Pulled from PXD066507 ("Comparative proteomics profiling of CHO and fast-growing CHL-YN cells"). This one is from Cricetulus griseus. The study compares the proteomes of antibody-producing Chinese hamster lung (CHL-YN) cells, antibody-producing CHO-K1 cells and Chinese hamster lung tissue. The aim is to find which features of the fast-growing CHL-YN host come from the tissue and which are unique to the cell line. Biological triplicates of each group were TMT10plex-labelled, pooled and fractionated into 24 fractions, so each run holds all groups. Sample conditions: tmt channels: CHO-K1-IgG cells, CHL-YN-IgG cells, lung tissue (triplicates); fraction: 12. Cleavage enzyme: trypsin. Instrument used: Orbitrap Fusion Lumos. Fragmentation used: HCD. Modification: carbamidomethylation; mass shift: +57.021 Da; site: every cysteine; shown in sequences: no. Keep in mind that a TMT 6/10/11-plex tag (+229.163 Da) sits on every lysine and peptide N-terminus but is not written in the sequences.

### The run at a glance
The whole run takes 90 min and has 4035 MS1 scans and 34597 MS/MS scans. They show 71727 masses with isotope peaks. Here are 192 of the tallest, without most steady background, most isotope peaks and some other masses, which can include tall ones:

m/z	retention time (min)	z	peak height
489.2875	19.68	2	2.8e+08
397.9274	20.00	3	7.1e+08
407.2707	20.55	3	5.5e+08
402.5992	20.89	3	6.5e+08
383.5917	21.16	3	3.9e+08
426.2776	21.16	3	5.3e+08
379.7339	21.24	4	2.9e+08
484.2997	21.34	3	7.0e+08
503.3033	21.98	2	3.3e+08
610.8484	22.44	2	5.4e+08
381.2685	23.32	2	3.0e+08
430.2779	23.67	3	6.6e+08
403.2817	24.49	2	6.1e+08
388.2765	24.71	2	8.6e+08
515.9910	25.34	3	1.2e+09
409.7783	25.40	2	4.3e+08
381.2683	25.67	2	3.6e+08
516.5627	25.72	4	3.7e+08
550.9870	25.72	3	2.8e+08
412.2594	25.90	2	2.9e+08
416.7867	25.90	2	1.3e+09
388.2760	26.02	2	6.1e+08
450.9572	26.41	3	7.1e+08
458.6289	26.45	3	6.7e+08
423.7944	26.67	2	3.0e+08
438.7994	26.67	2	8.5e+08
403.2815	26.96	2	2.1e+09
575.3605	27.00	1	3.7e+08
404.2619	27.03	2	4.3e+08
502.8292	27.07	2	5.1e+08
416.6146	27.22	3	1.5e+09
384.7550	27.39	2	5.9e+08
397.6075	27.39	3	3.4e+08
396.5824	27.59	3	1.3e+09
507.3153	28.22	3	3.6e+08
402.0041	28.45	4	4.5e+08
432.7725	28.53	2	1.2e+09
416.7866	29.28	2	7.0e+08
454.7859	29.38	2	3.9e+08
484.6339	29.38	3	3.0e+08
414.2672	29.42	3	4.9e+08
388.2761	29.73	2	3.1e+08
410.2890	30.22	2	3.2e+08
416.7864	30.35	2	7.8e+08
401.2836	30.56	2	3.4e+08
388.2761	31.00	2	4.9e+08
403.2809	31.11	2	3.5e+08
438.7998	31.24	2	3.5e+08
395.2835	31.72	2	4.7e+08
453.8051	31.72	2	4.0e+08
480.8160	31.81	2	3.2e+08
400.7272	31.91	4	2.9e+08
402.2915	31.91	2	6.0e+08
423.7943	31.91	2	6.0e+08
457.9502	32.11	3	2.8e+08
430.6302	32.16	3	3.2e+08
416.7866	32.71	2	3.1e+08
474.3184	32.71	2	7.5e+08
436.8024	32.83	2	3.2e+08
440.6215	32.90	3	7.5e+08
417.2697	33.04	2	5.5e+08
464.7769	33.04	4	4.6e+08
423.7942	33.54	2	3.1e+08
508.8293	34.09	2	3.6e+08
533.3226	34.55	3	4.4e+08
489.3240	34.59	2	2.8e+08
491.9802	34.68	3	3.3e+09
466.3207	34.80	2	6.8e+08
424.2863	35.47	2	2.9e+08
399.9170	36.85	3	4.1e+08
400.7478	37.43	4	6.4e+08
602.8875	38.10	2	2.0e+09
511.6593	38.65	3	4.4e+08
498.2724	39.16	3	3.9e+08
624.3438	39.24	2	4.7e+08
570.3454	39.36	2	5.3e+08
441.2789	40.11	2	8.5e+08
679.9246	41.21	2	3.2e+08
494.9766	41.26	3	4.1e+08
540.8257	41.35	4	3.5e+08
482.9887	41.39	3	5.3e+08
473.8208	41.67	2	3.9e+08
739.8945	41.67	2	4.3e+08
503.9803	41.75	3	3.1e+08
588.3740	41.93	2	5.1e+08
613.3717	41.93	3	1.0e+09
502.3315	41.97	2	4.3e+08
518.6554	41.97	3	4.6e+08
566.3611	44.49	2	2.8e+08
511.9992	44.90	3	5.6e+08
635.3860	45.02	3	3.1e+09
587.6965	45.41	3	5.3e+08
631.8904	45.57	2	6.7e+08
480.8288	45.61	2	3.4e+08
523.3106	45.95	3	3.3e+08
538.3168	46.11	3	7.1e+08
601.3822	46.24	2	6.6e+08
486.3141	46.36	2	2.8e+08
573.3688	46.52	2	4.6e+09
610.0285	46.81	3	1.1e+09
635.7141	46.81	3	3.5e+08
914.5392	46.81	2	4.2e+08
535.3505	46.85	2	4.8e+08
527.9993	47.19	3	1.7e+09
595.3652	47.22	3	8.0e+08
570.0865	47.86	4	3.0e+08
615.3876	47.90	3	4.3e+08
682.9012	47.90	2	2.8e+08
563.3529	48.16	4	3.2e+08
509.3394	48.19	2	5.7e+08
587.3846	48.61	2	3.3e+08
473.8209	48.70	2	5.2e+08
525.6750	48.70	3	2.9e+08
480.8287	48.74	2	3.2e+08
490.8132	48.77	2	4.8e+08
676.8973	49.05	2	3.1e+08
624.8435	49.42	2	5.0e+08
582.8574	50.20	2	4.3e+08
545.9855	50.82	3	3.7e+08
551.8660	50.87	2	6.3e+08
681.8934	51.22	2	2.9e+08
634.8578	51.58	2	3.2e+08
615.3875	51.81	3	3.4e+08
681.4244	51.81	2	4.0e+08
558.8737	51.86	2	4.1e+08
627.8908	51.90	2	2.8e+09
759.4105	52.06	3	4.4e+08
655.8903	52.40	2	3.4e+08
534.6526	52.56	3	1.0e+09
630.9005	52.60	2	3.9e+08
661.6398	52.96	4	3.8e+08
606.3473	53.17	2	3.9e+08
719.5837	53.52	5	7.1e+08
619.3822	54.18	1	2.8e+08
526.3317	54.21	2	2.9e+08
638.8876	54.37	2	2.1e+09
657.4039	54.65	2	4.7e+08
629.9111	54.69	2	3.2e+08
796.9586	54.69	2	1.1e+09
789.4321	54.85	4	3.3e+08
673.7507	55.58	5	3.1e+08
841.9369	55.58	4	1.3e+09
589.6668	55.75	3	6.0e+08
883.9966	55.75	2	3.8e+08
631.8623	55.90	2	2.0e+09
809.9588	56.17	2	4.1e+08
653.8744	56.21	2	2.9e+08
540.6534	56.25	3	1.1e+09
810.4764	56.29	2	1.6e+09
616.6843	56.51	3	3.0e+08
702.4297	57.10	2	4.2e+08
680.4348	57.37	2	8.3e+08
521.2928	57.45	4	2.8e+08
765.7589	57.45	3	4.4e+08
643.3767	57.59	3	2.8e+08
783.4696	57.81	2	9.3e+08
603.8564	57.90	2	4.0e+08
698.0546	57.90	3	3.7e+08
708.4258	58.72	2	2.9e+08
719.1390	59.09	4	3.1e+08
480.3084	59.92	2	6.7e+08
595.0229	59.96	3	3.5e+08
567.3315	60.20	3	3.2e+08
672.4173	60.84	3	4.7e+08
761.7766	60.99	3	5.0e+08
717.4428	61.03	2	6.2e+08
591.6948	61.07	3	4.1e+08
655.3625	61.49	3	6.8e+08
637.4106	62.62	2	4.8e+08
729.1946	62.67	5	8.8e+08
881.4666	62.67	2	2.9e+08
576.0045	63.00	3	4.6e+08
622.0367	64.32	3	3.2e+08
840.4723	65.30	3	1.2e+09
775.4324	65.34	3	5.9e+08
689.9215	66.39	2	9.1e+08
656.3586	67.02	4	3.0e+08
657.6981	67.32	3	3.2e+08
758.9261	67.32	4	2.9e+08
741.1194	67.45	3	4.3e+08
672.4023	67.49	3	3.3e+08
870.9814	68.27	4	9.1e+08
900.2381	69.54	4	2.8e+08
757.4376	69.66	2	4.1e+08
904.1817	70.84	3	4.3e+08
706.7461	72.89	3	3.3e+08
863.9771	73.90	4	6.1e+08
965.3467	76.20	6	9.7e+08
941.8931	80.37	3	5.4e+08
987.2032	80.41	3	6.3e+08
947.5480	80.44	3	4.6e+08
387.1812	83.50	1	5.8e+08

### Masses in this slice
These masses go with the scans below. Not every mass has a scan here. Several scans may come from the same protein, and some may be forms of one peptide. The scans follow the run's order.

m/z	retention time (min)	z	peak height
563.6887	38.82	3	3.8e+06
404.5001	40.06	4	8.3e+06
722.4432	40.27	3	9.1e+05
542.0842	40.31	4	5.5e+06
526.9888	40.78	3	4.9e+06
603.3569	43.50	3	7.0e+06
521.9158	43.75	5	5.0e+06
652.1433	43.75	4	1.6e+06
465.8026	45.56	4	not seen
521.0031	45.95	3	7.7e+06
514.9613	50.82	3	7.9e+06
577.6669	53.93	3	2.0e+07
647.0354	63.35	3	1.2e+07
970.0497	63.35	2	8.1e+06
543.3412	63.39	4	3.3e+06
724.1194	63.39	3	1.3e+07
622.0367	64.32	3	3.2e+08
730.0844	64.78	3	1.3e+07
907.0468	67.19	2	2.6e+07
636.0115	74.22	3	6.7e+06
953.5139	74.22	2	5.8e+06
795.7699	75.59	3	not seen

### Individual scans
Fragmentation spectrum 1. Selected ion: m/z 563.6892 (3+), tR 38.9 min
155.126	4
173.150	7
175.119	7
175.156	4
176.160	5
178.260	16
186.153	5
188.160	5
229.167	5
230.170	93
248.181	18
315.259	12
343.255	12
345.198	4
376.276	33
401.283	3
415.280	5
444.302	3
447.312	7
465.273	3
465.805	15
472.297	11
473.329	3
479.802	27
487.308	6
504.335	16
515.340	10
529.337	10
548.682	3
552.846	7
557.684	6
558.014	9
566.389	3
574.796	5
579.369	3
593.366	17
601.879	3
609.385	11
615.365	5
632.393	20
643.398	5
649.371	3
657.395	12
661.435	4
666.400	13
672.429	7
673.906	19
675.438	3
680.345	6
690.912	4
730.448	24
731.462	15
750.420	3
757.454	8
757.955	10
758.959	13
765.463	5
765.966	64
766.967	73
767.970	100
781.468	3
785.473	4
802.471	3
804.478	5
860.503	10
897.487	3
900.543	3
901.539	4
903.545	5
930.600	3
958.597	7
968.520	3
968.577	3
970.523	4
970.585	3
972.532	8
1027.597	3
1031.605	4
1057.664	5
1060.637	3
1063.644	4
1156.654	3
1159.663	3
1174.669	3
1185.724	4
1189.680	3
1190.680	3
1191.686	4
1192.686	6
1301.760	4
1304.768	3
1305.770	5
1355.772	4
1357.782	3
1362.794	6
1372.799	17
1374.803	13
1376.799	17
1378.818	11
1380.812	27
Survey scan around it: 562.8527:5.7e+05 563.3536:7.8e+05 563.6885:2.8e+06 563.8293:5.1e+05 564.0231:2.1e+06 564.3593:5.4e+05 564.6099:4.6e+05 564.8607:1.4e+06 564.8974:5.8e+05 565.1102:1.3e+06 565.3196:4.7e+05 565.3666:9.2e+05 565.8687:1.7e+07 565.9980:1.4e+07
Assignments:
376.28  y1
504.34  y2
632.39  y3
731.46  y4
860.50  y5
609.39  y6++
673.91  y7++
343.26  b1
472.30  b2
415.28  b3++
958.60  b4
479.80  b4++
1057.66  b5
529.34  b5++
1185.72  b6
593.37  b6++
657.40  b7++
487.31  y2-NH3
615.37  y3-NH3
315.26  a1
444.30  a2
930.60  a4
557.68  precursor-H2O+++
558.01  precursor-NH3+++
230.17  tag ion
Putative IDs:
  IEKEVQQK, very high, 99%

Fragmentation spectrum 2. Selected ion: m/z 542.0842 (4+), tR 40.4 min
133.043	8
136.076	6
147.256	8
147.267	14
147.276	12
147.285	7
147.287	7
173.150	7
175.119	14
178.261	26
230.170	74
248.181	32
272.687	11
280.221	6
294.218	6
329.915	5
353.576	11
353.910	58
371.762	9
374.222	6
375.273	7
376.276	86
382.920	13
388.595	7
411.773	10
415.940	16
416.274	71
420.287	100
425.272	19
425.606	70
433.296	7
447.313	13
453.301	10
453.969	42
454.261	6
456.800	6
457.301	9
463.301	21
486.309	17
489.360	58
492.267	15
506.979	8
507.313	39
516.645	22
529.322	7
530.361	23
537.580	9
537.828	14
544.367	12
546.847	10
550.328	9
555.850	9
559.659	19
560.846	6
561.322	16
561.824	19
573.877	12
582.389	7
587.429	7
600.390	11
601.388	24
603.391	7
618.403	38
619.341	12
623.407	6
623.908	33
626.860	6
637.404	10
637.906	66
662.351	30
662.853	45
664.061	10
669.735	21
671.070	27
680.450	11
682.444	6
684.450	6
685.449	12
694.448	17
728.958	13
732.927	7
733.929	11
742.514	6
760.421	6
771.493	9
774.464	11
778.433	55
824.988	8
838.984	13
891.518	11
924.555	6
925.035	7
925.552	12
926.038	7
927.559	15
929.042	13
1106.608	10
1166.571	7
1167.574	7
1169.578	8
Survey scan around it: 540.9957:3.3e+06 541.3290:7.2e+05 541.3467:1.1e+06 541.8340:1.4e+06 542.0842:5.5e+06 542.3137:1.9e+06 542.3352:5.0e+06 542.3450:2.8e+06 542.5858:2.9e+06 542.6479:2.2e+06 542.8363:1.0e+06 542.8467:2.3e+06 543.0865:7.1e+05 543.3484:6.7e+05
Assignments:
376.28  y1
489.36  y2
618.40  y3
778.43  y4
891.52  y5
1106.61  y7
587.43  b1
294.22  b1++
530.36  b3++
353.91  b3+++
573.88  b4++
382.92  b4+++
637.91  b5++
425.61  b5+++
694.45  b6++
463.30  b6+++
774.46  b7++
516.65  b7+++
838.98  b8++
559.66  b8+++
600.39  y3-H2O
760.42  y4-H2O
685.45  b6-H2O++
537.58  precursor-H2O++++
537.83  precursor-NH3++++
133.04  imm. C(cam)
230.17  tag ion
Putative IDs:
  KKDSQICELK, very high, 99%

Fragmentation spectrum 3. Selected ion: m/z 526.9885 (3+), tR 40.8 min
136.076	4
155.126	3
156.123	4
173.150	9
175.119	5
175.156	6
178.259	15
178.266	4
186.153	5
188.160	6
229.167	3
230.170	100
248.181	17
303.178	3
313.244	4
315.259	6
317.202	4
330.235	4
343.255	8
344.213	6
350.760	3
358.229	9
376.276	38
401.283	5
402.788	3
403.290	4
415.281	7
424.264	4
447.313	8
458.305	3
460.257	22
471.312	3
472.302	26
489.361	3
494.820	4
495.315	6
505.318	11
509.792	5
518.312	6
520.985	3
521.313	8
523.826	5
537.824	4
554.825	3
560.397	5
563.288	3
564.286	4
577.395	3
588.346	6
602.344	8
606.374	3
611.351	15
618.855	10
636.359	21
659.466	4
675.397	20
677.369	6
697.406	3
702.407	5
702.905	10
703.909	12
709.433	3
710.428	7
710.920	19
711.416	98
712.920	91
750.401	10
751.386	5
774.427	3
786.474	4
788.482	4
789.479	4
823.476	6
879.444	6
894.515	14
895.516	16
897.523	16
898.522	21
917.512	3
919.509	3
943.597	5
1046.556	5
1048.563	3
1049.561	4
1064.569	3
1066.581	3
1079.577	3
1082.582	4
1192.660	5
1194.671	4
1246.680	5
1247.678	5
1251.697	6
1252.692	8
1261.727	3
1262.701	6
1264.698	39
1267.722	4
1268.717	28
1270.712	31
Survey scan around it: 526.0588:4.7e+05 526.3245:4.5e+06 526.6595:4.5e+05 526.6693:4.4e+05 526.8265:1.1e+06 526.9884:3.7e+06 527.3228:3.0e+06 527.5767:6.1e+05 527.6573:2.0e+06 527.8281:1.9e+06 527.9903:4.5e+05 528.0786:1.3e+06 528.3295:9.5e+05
Assignments:
376.28  y1
505.32  y2
636.36  y3
750.40  y4
879.44  y5
618.86  y6++
343.26  b1
350.76  b2++
415.28  b3++
943.60  b4
472.30  b4++
537.82  b5++
602.34  b6++
315.26  a1
520.99  precursor-H2O+++
521.31  precursor-NH3+++
230.17  tag ion
Putative IDs:
  LKENMEK, low, 50%
  IKENMEK, low, 50%
The I/L forms fit the peaks equally well.

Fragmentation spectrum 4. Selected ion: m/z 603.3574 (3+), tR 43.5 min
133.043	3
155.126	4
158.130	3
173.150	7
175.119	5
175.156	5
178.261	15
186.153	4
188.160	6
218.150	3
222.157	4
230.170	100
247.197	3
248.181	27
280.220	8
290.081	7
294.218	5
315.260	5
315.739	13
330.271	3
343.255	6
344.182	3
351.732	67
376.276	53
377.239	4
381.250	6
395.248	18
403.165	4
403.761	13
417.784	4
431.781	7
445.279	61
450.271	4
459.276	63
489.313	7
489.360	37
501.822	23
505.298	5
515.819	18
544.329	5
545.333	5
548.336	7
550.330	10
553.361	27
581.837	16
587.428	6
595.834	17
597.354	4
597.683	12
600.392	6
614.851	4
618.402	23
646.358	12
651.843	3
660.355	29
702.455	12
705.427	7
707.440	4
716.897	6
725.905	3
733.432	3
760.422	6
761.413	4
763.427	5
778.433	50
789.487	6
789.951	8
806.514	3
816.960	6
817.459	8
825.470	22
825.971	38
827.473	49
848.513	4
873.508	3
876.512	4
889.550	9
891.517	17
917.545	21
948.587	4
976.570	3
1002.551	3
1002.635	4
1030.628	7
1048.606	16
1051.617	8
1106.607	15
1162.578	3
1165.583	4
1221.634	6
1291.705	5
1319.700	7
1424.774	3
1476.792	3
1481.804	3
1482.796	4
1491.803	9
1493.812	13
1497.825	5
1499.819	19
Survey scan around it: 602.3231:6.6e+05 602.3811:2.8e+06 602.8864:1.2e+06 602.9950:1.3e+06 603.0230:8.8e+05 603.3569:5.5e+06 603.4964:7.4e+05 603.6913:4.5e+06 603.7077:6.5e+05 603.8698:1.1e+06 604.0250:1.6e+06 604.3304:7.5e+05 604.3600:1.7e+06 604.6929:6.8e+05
Relative to scan 2, this peptide measures about 357.26 Da lighter. The peaks in common include that scan's b1, b1++, y1, y2, y3, y4, y5 and y7. Shifted by that mass, divided by the ion's charge: scan 2's b3++ to 351.73 (b2++ here), b4++ to 395.25 (b3++ here), b5++ to 459.28 (b4++ here), b6++ to 515.82 (b5++ here), b7++ to 595.83 (b6++ here).
Assignments:
376.28  y1
489.36  y2
618.40  y3
778.43  y4
891.52  y5
1106.61  y7
1221.63  y8
587.43  b1
294.22  b1++
702.46  b2
351.73  b2++
789.49  b3
395.25  b3++
917.55  b4
459.28  b4++
1030.63  b5
515.82  b5++
595.83  b6++
1319.70  b7
660.36  b7++
716.90  b8++
600.39  y3-H2O
760.42  y4-H2O
761.41  y4-NH3
873.51  y5-H2O
1002.55  y6-NH3
450.27  b4-H2O++
651.84  b7-NH3++
889.55  a4
1002.64  a5
1291.71  a7
597.35  precursor-H2O+++
597.68  precursor-NH3+++
290.08  internal-CE
403.17  internal-ICE
133.04  imm. C(cam)
230.17  tag ion
Putative IDs:
  KDSQICELK, very high, 99%

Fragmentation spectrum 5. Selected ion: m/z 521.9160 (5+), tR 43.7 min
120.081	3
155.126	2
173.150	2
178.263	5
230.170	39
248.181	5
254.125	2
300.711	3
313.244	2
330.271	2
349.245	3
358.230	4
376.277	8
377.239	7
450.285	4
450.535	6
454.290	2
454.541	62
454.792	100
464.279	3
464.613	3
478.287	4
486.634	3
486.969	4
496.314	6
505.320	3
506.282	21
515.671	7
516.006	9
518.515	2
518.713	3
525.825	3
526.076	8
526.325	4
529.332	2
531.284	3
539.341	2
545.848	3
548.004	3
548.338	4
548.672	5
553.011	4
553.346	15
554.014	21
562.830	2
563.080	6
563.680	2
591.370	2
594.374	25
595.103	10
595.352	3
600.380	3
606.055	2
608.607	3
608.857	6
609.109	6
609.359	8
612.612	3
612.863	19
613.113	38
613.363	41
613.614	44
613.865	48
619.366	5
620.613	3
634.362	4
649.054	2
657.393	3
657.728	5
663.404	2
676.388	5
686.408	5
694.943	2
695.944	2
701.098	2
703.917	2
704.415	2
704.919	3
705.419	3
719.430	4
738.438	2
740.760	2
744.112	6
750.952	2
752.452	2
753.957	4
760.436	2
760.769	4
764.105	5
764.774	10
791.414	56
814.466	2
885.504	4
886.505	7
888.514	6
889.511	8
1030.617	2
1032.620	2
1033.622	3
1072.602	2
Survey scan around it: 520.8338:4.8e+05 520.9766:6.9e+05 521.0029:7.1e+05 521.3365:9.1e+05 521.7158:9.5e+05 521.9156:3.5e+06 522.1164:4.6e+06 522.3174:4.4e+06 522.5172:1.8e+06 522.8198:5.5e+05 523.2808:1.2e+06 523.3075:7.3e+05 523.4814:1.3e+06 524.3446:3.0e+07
Assignments:
376.28  y1
505.32  y2
634.36  y3
496.31  y4++
545.85  y5++
594.37  y6++
515.67  y7+++
377.24  b1
506.28  b2
619.37  b3
676.39  b4
791.41  b5
531.28  b7++
349.25  a1
478.29  a2
591.37  a3
518.52  precursor-NH3^5
120.08  imm. F
230.17  tag ion
516.01  y7+++ isotope
518.71  precursor-NH3^5 isotope
Putative IDs:
  FELGDNRKPVKEEK, very high, 99%

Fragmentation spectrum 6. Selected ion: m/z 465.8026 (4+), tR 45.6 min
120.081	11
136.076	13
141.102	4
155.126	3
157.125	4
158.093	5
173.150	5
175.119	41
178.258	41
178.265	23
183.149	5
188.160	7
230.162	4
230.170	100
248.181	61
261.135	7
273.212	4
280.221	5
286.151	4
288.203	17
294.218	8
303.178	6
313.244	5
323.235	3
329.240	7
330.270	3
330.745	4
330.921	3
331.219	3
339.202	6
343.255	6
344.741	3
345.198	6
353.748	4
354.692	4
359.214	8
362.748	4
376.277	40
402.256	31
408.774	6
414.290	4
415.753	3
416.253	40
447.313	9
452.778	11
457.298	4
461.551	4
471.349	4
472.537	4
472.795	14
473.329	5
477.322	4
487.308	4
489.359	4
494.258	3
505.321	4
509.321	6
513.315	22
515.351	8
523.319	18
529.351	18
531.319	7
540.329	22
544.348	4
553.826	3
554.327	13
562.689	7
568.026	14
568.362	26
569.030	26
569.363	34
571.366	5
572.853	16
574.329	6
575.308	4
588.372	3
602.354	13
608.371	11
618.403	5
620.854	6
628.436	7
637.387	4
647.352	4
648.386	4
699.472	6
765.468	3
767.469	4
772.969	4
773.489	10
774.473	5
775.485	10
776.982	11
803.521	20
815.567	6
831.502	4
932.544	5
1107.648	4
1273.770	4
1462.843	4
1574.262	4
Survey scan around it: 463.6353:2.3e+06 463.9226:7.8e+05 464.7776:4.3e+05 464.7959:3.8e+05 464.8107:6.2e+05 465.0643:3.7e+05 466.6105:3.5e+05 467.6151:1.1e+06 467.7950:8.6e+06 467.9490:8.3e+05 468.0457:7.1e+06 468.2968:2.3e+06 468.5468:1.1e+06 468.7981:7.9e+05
Assignments:
175.12  y1
323.24  y3++
815.57  y5
529.35  y7++
1273.77  y9
637.39  y9++
294.22  b1++
344.74  b2++
402.26  b3++
932.54  b4
523.32  b5++
572.85  b6++
608.37  b7++
158.09  y1-NH3
515.35  y2-NH3
628.44  y3-NH3
699.47  y4-NH3
461.55  precursor-NH3++++
230.17  tag ion
Putative IDs:
  KTDEIVALKR, very high, 99%

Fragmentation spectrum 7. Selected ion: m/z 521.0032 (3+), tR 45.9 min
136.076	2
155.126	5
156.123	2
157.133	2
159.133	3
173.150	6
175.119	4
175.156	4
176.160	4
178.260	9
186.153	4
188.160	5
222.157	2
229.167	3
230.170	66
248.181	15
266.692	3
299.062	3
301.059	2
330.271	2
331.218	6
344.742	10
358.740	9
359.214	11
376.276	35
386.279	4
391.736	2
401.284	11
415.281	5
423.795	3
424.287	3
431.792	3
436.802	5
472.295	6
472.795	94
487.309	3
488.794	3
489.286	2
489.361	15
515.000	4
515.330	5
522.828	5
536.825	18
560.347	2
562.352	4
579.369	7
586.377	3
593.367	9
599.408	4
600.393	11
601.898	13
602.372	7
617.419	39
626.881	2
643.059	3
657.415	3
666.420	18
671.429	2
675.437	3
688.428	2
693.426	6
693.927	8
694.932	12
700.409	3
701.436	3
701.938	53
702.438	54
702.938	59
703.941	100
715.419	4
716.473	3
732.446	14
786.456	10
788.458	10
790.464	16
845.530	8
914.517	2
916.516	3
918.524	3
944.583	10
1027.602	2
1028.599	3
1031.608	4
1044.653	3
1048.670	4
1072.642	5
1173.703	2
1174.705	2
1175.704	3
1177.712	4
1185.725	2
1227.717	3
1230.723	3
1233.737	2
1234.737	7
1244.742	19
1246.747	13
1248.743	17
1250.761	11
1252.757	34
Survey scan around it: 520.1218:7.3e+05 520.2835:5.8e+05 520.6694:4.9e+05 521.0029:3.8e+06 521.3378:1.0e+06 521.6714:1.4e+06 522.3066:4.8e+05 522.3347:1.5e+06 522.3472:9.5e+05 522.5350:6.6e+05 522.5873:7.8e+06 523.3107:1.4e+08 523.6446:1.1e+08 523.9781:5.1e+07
Assignments:
376.28  y1
489.36  y2
617.42  y3
732.45  y4
845.53  y5
601.90  y6++
359.21  b1
716.47  b2
358.74  b2++
415.28  b3++
944.58  b4
472.80  b4++
1072.64  b5
536.83  b5++
1185.73  b6
593.37  b6++
599.41  y3-H2O
600.39  y3-NH3
715.42  y4-NH3
331.22  a1
1044.65  a5
515.00  precursor-H2O+++
515.33  precursor-NH3+++
586.38  internal-KLD
230.17  tag ion
Putative IDs:
  EKLDQLK, very high, 99%

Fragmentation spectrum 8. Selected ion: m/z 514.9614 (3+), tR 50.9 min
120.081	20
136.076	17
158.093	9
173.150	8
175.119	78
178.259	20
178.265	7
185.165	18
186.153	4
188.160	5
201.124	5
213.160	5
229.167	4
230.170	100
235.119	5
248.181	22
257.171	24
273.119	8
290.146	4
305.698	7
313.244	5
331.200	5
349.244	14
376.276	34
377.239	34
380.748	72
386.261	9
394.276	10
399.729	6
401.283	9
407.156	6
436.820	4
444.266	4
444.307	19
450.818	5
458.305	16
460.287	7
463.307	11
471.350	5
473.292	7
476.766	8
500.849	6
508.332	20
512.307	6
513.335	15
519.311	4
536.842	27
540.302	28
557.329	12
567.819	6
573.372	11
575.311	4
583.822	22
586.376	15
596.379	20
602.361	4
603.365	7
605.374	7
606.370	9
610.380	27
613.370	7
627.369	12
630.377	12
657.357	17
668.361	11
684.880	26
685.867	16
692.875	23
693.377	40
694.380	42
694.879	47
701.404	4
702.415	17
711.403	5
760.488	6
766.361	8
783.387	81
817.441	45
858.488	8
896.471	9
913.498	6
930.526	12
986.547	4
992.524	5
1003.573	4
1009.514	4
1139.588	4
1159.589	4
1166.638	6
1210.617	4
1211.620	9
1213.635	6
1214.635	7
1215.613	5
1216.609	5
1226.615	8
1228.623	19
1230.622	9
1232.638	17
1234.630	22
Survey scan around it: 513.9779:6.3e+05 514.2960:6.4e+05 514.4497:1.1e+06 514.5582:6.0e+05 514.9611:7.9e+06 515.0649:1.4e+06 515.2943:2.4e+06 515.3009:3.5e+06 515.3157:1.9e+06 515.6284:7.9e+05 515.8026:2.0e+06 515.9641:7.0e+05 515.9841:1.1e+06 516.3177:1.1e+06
Assignments:
175.12  y1
290.15  y2
760.49  y4
380.75  y4++
1003.57  y6
1166.64  y7
583.82  y7++
377.24  b1
540.30  b2
668.36  b3
783.39  b4
896.47  b5
627.37  b6++
684.88  b7++
158.09  y1-NH3
273.12  y2-NH3
630.38  y3-NH3
858.49  y5-NH3
986.55  y6-NH3
575.31  y7-NH3++
766.36  b4-NH3
349.24  a1
512.31  a2
407.16  internal-YQD
586.38  internal-DLK
701.40  internal-DLKD
120.08  imm. F
136.08  imm. Y
230.17  tag ion
Putative IDs:
  FYQDLKDR, very high, 99%

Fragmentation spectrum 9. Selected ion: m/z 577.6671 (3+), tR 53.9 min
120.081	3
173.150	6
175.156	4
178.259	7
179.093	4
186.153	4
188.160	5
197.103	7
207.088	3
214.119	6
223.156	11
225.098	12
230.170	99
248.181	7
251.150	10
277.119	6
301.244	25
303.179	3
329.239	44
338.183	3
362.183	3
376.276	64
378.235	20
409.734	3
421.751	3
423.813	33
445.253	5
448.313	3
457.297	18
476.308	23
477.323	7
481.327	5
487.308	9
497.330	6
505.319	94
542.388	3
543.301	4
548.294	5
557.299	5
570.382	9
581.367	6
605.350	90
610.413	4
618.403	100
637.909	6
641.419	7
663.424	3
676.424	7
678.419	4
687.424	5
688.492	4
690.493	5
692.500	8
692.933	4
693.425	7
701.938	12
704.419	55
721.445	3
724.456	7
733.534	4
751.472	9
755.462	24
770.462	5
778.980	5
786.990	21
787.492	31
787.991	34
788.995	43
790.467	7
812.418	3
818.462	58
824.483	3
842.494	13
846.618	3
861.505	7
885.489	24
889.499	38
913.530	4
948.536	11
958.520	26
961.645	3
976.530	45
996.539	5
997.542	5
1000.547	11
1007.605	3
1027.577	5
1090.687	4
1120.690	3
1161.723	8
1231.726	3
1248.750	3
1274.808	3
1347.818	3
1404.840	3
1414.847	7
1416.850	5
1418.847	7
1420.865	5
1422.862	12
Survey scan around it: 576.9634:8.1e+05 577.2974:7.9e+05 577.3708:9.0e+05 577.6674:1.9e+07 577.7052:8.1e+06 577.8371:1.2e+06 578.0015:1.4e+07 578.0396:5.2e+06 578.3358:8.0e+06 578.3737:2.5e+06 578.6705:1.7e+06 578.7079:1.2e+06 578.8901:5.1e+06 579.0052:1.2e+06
Assignments:
376.28  y1
505.32  y2
618.40  y3
755.46  y4
378.24  y4++
842.49  y5
421.75  y5++
913.53  y6
1027.58  y7
329.24  b1
476.31  b2
605.35  b3
704.42  b4
818.46  b5
889.50  b6
976.53  b7
557.30  b8++
487.31  y2-H2O
824.48  y5-H2O
958.52  b7-H2O
548.29  b8-H2O++
301.24  a1
448.31  a2
676.42  a4
790.47  a5
861.51  a6
948.54  a7
197.10  internal-SH-CO
207.09  internal-SH-H2O
214.12  internal-VN
223.16  internal-HL-CO
225.10  internal-SH
251.15  internal-HL
277.12  internal-FE
338.18  internal-SHL
120.08  imm. F
230.17  tag ion
Putative IDs:
  VFEVNASHLEK, very high, 99%
Probably mixed in: VQLAEDLKK, charge 3, m/z 577.70; its peaks: b2 457.30, b3 570.38, b4 641.42, y2 733.53, b5 770.46, y3 846.62, b6 885.49, y4 961.65, y5 1090.69, y6 1161.72, y7 1274.81

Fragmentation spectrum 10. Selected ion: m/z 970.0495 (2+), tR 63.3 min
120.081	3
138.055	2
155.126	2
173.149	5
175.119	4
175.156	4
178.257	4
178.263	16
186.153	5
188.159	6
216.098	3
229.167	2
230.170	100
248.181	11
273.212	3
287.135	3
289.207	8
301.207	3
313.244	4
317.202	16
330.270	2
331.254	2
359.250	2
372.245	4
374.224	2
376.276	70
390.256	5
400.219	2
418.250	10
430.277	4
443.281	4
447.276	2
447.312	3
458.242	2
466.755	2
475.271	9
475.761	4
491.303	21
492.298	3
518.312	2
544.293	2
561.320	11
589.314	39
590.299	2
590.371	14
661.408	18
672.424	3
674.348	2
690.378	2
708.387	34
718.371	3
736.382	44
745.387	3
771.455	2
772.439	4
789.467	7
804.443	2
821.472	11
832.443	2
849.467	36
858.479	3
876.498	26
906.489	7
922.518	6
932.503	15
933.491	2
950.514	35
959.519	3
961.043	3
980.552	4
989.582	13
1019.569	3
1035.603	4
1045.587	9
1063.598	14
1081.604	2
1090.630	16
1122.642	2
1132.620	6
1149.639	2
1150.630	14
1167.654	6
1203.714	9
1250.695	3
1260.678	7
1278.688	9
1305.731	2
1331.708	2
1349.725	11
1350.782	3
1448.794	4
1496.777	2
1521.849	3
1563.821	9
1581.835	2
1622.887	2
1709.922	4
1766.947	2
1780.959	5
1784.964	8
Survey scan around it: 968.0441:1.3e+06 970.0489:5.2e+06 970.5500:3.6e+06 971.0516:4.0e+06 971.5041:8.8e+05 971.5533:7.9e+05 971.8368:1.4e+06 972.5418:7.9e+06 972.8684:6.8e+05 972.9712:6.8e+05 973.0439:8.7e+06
Assignments:
376.28  y1
491.30  y2
590.37  y3
661.41  y4
789.47  y5
876.50  y6
989.58  y7
1090.63  y8
1203.71  y9
1350.78  y10
1521.85  y12
1622.89  y13
317.20  b1
418.25  b2
475.27  b3
589.31  b4
736.38  b5
849.47  b6
950.51  b7
1063.60  b8
1150.63  b9
1278.69  b10
1349.73  b11
1448.79  b12
1563.82  b13
359.25  y1-NH3
771.46  y5-H2O
772.44  y5-NH3
718.37  b5-H2O
832.44  b6-NH3
932.50  b7-H2O
933.49  b7-NH3
1045.59  b8-H2O
1132.62  b9-H2O
1260.68  b10-H2O
1331.71  b11-H2O
289.21  a1
390.26  a2
447.28  a3
561.32  a4
708.39  a5
821.47  a6
922.52  a7
1035.60  a8
1122.64  a9
1250.70  a10
961.04  precursor-H2O++
216.10  internal-SQ
287.14  internal-SQA
400.22  internal-LSQA
120.08  imm. F
230.17  tag ion
Putative IDs:
  STGNFLTLSQAVDK, very high, 99%

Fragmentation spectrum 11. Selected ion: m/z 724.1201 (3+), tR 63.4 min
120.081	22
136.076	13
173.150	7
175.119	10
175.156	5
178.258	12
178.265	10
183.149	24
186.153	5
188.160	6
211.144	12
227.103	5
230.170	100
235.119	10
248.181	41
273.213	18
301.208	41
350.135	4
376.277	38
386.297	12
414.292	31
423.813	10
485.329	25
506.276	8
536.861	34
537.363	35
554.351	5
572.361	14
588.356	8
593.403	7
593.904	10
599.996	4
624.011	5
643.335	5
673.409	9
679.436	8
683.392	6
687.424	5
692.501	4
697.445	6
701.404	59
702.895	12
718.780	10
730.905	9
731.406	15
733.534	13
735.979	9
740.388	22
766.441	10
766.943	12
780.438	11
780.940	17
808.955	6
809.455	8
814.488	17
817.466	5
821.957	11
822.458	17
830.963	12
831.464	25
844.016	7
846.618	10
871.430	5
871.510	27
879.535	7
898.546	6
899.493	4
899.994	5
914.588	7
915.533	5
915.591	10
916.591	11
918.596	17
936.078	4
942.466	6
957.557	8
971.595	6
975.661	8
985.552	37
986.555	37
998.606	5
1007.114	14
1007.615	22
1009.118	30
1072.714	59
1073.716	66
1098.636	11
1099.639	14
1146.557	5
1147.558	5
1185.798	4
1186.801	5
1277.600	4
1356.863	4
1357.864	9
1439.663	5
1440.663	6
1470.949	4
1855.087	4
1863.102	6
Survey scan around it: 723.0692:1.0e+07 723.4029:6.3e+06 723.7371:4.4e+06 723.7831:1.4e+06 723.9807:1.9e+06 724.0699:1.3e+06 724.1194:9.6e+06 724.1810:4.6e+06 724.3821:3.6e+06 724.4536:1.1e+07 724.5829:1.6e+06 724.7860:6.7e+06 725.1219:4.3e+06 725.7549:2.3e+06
Assignments:
376.28  y1
733.53  y2
846.62  y3
423.81  y3++
975.66  y4
1072.71  y5
536.86  y5++
1185.80  y6
593.40  y6++
1356.86  y8
301.21  b1
414.29  b2
485.33  b3
572.36  b4
701.40  b5
814.49  b6
871.51  b7
985.55  b8
1098.64  b9
554.35  b4-H2O
683.39  b5-H2O
273.21  a1
386.30  a2
673.41  a5
957.56  a8
697.45  internal-PELK
230.17  tag ion
537.36  y5++ isotope
593.90  y6++ isotope
986.56  b8 isotope
1073.72  y5 isotope
1099.64  b9 isotope
1186.80  y6 isotope
Putative IDs:
  AIASELGNLPELKK, very high, 99%

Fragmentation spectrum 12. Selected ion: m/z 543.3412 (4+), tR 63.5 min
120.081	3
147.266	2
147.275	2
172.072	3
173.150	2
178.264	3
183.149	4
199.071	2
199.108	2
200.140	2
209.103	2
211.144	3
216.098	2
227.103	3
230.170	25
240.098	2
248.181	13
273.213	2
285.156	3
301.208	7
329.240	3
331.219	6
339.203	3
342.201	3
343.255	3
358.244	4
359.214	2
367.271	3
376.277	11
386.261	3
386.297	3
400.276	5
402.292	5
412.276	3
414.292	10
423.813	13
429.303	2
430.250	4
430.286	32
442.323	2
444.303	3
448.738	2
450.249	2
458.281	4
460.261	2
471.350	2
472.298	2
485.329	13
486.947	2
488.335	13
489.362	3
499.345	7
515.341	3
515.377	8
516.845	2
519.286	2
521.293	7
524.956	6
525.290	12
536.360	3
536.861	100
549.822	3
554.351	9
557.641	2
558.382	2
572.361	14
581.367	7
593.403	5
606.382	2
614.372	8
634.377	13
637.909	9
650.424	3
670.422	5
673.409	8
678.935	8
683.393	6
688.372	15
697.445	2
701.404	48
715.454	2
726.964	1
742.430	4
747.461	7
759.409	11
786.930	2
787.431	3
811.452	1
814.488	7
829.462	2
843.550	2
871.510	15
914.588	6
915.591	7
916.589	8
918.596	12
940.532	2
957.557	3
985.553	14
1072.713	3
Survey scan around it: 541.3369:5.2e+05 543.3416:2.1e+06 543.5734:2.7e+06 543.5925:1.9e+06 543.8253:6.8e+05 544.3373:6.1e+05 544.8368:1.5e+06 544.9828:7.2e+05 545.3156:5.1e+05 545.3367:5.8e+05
The same neutral mass as scan 11, in a different charge state and at about the same time. Recurring here: that scan's b6, b7, b8, y1, y3++, y5, y5++ and y6++.
Assignments:
376.28  y1
367.27  y2++
423.81  y3++
488.34  y4++
1072.71  y5
536.86  y5++
358.24  y5+++
593.40  y6++
650.42  y7++
678.94  y8++
301.21  b1
414.29  b2
485.33  b3
572.36  b4
701.40  b5
814.49  b6
871.51  b7
985.55  b8
670.42  y8-NH3++
726.96  y9-NH3++
554.35  b4-H2O
683.39  b5-H2O
273.21  a1
386.30  a2
673.41  a5
957.56  a8
172.07  internal-GN
183.15  internal-LP-CO
199.11  internal-PE-CO
211.14  internal-LP
227.10  internal-PE
285.16  internal-LGN
471.35  internal-LK
697.45  internal-PELK
230.17  tag ion
Putative IDs:
  AIASELGNLPELKK, very high, 99%

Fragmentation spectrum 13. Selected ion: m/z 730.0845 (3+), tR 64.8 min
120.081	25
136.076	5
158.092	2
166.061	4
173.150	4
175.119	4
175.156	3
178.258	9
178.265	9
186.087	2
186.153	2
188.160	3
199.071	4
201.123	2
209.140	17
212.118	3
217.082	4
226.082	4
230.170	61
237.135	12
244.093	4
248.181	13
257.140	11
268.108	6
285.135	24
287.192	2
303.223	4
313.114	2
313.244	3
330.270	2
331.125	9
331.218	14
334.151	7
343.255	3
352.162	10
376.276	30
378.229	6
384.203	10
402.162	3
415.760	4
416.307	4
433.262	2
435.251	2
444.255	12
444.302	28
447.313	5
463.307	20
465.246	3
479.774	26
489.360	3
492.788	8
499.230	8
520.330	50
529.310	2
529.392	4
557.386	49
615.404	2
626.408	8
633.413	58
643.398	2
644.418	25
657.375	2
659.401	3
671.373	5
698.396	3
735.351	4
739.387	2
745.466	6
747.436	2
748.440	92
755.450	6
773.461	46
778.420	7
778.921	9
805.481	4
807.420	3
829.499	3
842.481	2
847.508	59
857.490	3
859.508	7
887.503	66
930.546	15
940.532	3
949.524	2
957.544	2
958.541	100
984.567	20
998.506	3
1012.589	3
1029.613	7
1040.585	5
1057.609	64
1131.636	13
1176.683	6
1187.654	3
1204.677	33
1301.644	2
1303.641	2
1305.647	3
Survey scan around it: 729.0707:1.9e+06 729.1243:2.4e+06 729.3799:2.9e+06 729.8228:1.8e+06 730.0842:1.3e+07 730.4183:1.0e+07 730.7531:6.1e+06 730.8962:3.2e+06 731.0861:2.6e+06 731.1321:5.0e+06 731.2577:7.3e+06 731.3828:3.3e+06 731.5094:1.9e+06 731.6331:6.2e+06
Assignments:
376.28  y1
463.31  y2
520.33  y3
633.41  y4
748.44  y5
847.51  y6
984.57  y7
492.79  y7++
1131.64  y8
331.22  b1
444.30  b2
557.39  b3
644.42  b4
773.46  b5
887.50  b6
958.54  b7
1057.61  b8
1204.68  b9
671.37  b10++
778.42  b12++
615.40  y4-H2O
829.50  y6-H2O
807.42  y13-H2O++
626.41  b4-H2O
755.45  b5-H2O
940.53  b7-H2O
1040.59  b8-NH3
1187.65  b9-NH3
303.22  a1
416.31  a2
529.39  a3
745.47  a5
859.51  a6
930.55  a7
1029.61  a8
1176.68  a9
158.09  internal-NA-CO
186.09  internal-NA
199.07  internal-SE-H2O
201.12  internal-IS
209.14  internal-HV-CO
217.08  internal-SE
226.08  internal-EN-H2O
237.14  internal-HV
244.09  internal-EN
257.14  internal-FH-CO
285.14  internal-FH
313.11  internal-SEN-H2O
331.13  internal-SEN
352.16  internal-HVD
384.20  internal-VFH
402.16  internal-SENA
465.25  internal-HVDL
499.23  internal-FHVD
120.08  imm. F
230.17  tag ion
778.92  b12++ isotope
Putative IDs:
  TLISENAVFHVDLGSK, very high, 99%

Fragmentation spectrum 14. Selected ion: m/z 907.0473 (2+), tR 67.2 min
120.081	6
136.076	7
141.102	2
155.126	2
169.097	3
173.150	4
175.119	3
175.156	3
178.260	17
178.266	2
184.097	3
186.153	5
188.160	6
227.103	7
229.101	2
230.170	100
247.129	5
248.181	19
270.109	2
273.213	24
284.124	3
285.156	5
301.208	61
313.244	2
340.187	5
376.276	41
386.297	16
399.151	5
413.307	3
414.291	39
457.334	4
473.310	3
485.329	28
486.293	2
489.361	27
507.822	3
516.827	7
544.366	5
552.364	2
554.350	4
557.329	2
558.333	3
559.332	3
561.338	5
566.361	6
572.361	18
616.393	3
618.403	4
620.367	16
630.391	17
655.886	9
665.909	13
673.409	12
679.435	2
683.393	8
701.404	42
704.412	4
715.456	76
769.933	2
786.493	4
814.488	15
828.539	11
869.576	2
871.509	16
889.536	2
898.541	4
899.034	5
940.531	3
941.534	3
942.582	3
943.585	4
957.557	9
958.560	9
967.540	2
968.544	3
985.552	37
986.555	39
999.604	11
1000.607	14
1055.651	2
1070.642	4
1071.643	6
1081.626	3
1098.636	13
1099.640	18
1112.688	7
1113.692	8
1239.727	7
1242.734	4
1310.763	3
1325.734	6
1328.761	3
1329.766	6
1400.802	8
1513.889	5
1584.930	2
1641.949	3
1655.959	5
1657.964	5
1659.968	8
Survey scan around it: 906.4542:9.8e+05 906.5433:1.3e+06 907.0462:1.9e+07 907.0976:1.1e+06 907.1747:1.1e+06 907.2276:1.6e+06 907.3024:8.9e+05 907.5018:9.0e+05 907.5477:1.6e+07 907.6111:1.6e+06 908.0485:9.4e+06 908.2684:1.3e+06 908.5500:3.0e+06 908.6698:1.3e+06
Compared with scan 12, this peptide measures about 357.26 Da lighter. Shared peaks include scan 12's b2, b3, b4, b5, b6, b7, b8 and y1. Shifted by that mass: scan 12's y5 to 715.46 (y4 here).
Assignments:
376.28  y1
489.36  y2
618.40  y3
715.46  y4
828.54  y5
942.58  y6
999.60  y7
1112.69  y8
1328.76  y10
301.21  b1
414.29  b2
485.33  b3
572.36  b4
701.40  b5
814.49  b6
871.51  b7
985.55  b8
1098.64  b9
1310.76  y10-H2O
655.89  y10-H2O++
554.35  b4-H2O
683.39  b5-H2O
967.54  b8-H2O
273.21  a1
386.30  a2
457.33  a3
544.37  a4
673.41  a5
786.49  a6
957.56  a8
1070.64  a9
898.54  precursor-NH3++
227.10  internal-PE
285.16  internal-LGN
340.19  internal-LPE
230.17  tag ion
958.56  a8 isotope
986.56  b8 isotope
1000.61  y7 isotope
1113.69  y8 isotope
Putative IDs:
  AIASELGNLPELK, very high, 99%

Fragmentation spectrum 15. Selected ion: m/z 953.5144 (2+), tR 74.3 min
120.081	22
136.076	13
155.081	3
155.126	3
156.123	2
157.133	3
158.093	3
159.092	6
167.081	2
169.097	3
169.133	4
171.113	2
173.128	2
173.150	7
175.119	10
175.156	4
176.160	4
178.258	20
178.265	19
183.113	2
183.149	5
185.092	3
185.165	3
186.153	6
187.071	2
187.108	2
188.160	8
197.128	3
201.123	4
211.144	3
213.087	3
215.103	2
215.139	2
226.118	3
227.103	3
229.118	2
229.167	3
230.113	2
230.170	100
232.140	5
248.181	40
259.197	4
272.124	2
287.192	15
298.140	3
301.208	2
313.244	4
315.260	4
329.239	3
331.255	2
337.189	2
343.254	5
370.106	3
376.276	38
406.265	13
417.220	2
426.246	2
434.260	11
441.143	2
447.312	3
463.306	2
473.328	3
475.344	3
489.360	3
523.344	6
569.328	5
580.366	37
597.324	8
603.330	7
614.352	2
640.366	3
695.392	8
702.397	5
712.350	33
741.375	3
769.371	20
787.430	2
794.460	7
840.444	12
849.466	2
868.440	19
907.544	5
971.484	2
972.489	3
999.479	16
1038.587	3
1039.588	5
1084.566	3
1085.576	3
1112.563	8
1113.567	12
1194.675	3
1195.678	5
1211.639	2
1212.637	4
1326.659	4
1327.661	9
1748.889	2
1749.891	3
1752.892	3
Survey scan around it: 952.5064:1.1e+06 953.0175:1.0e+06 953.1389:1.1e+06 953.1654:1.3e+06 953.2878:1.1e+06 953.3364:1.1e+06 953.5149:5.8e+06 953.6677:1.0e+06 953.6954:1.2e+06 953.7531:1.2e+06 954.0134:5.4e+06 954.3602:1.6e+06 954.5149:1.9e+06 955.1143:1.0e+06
Assignments:
376.28  y1
523.34  y2
580.37  y3
695.39  y4
794.46  y5
907.54  y6
1038.59  y7
569.33  y8++
1194.68  y9
287.19  b1
434.26  b2
597.32  b3
712.35  b4
769.37  b5
868.44  b6
999.48  b7
1112.56  b8
1211.64  b9
1326.66  b10
259.20  a1
406.27  a2
741.38  a5
840.44  a6
971.48  a7
1084.57  a8
187.11  internal-VD-CO
215.10  internal-VD
272.12  internal-DGV
120.08  imm. F
136.08  imm. Y
230.17  tag ion
972.49  a7 isotope
1085.58  a8 isotope
Putative IDs:
  GFYDGVMLVDGFK, very high, 99%

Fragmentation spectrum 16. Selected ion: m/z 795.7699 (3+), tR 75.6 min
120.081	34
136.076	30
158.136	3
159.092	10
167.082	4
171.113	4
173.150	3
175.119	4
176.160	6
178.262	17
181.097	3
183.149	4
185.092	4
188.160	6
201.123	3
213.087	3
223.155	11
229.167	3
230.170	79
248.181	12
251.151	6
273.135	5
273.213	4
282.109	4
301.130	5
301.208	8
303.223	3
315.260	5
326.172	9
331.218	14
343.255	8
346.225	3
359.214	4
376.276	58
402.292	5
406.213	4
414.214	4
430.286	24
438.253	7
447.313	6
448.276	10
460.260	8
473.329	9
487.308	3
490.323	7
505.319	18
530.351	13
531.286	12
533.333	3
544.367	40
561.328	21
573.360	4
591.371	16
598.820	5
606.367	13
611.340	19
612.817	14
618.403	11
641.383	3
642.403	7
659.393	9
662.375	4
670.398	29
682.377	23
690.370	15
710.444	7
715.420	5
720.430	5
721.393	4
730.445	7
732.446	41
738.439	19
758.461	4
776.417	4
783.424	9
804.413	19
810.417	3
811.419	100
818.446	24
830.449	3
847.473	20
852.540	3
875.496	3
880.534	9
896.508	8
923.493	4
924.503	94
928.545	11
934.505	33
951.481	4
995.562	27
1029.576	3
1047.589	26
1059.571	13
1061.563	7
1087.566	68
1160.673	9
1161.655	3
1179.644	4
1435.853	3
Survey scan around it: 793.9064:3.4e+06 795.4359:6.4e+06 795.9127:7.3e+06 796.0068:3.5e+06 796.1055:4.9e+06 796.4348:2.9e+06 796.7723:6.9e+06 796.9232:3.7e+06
Assignments:
376.28  y1
447.31  y2
544.37  y3
730.45  y4
928.55  y6
359.21  b1
460.26  b2
670.40  b4
880.53  b6
995.56  b7
1179.64  b9
430.29  y2-NH3
331.22  a1
642.40  a4
852.54  a6
326.17  internal-PID
120.08  imm. F
159.09  imm. W
230.17  tag ion
Putative IDs:
  ETPLPIDPSMFPTWPAK, very high, 99%

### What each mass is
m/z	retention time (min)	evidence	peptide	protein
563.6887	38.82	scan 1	IEKEVQQK	Lars1
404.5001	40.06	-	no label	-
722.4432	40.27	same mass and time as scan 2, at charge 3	KKDSQICELK	Mesencephalic astrocyte-derived neurotrophic factor (G3H8A8)
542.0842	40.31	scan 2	KKDSQICELK	Mesencephalic astrocyte-derived neurotrophic factor (G3H8A8)
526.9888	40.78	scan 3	LKENMEK (I or L uncertain)	Lars1
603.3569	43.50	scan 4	KDSQICELK	Mesencephalic astrocyte-derived neurotrophic factor (G3H8A8)
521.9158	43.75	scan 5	FELGDNRKPVKEEK	Cyclin-dependent kinase 11B (A0A9J7F985)
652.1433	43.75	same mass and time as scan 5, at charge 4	FELGDNRKPVKEEK	Cyclin-dependent kinase 11B (A0A9J7F985)
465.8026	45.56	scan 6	KTDEIVALKR	Cyclin-dependent kinase 11B (A0A9J7F985)
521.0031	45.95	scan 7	EKLDQLK	Lars1
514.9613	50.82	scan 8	FYQDLKDR	Mesencephalic astrocyte-derived neurotrophic factor (G3H8A8)
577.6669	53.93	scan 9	VFEVNASHLEK	Lars1
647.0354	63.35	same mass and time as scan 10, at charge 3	STGNFLTLSQAVDK	Lars1
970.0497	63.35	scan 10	STGNFLTLSQAVDK	Lars1
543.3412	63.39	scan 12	AIASELGNLPELKK	Lars1
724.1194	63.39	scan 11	AIASELGNLPELKK	Lars1
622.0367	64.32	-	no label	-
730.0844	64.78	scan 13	TLISENAVFHVDLGSK	Lars1
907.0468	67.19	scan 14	AIASELGNLPELK	Lars1
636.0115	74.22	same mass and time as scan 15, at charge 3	GFYDGVMLVDGFK	Lars1
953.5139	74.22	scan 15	GFYDGVMLVDGFK	Lars1
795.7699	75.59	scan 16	ETPLPIDPSMFPTWPAK	Cyclin-dependent kinase 11B (A0A9J7F985)

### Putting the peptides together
- Scans 1, 3, 7, 9, 10, 11, 12, 13, 14 and 15: 9 peptides of Leucine--tRNA ligase, cytoplasmic (Lars1, A0A9J7JD54). These scans cover residues 16-23, 29-39, 473-485, 655-661, 722-735, 973-986, 998-1004 and 1141-1156 of its 1178 residues.
- Scans 2, 4 and 8: 3 peptides of Mesencephalic astrocyte-derived neurotrophic factor (I79_006608, G3H8A8). These scans cover residues 75-82 and 146-155 of its 217 residues.
- Scans 5, 6 and 16: 3 peptides of Cyclin-dependent kinase 11B (LOC118237656, A0A9J7F985). These scans cover residues 243-256, 449-458 and 715-731 of its 785 residues.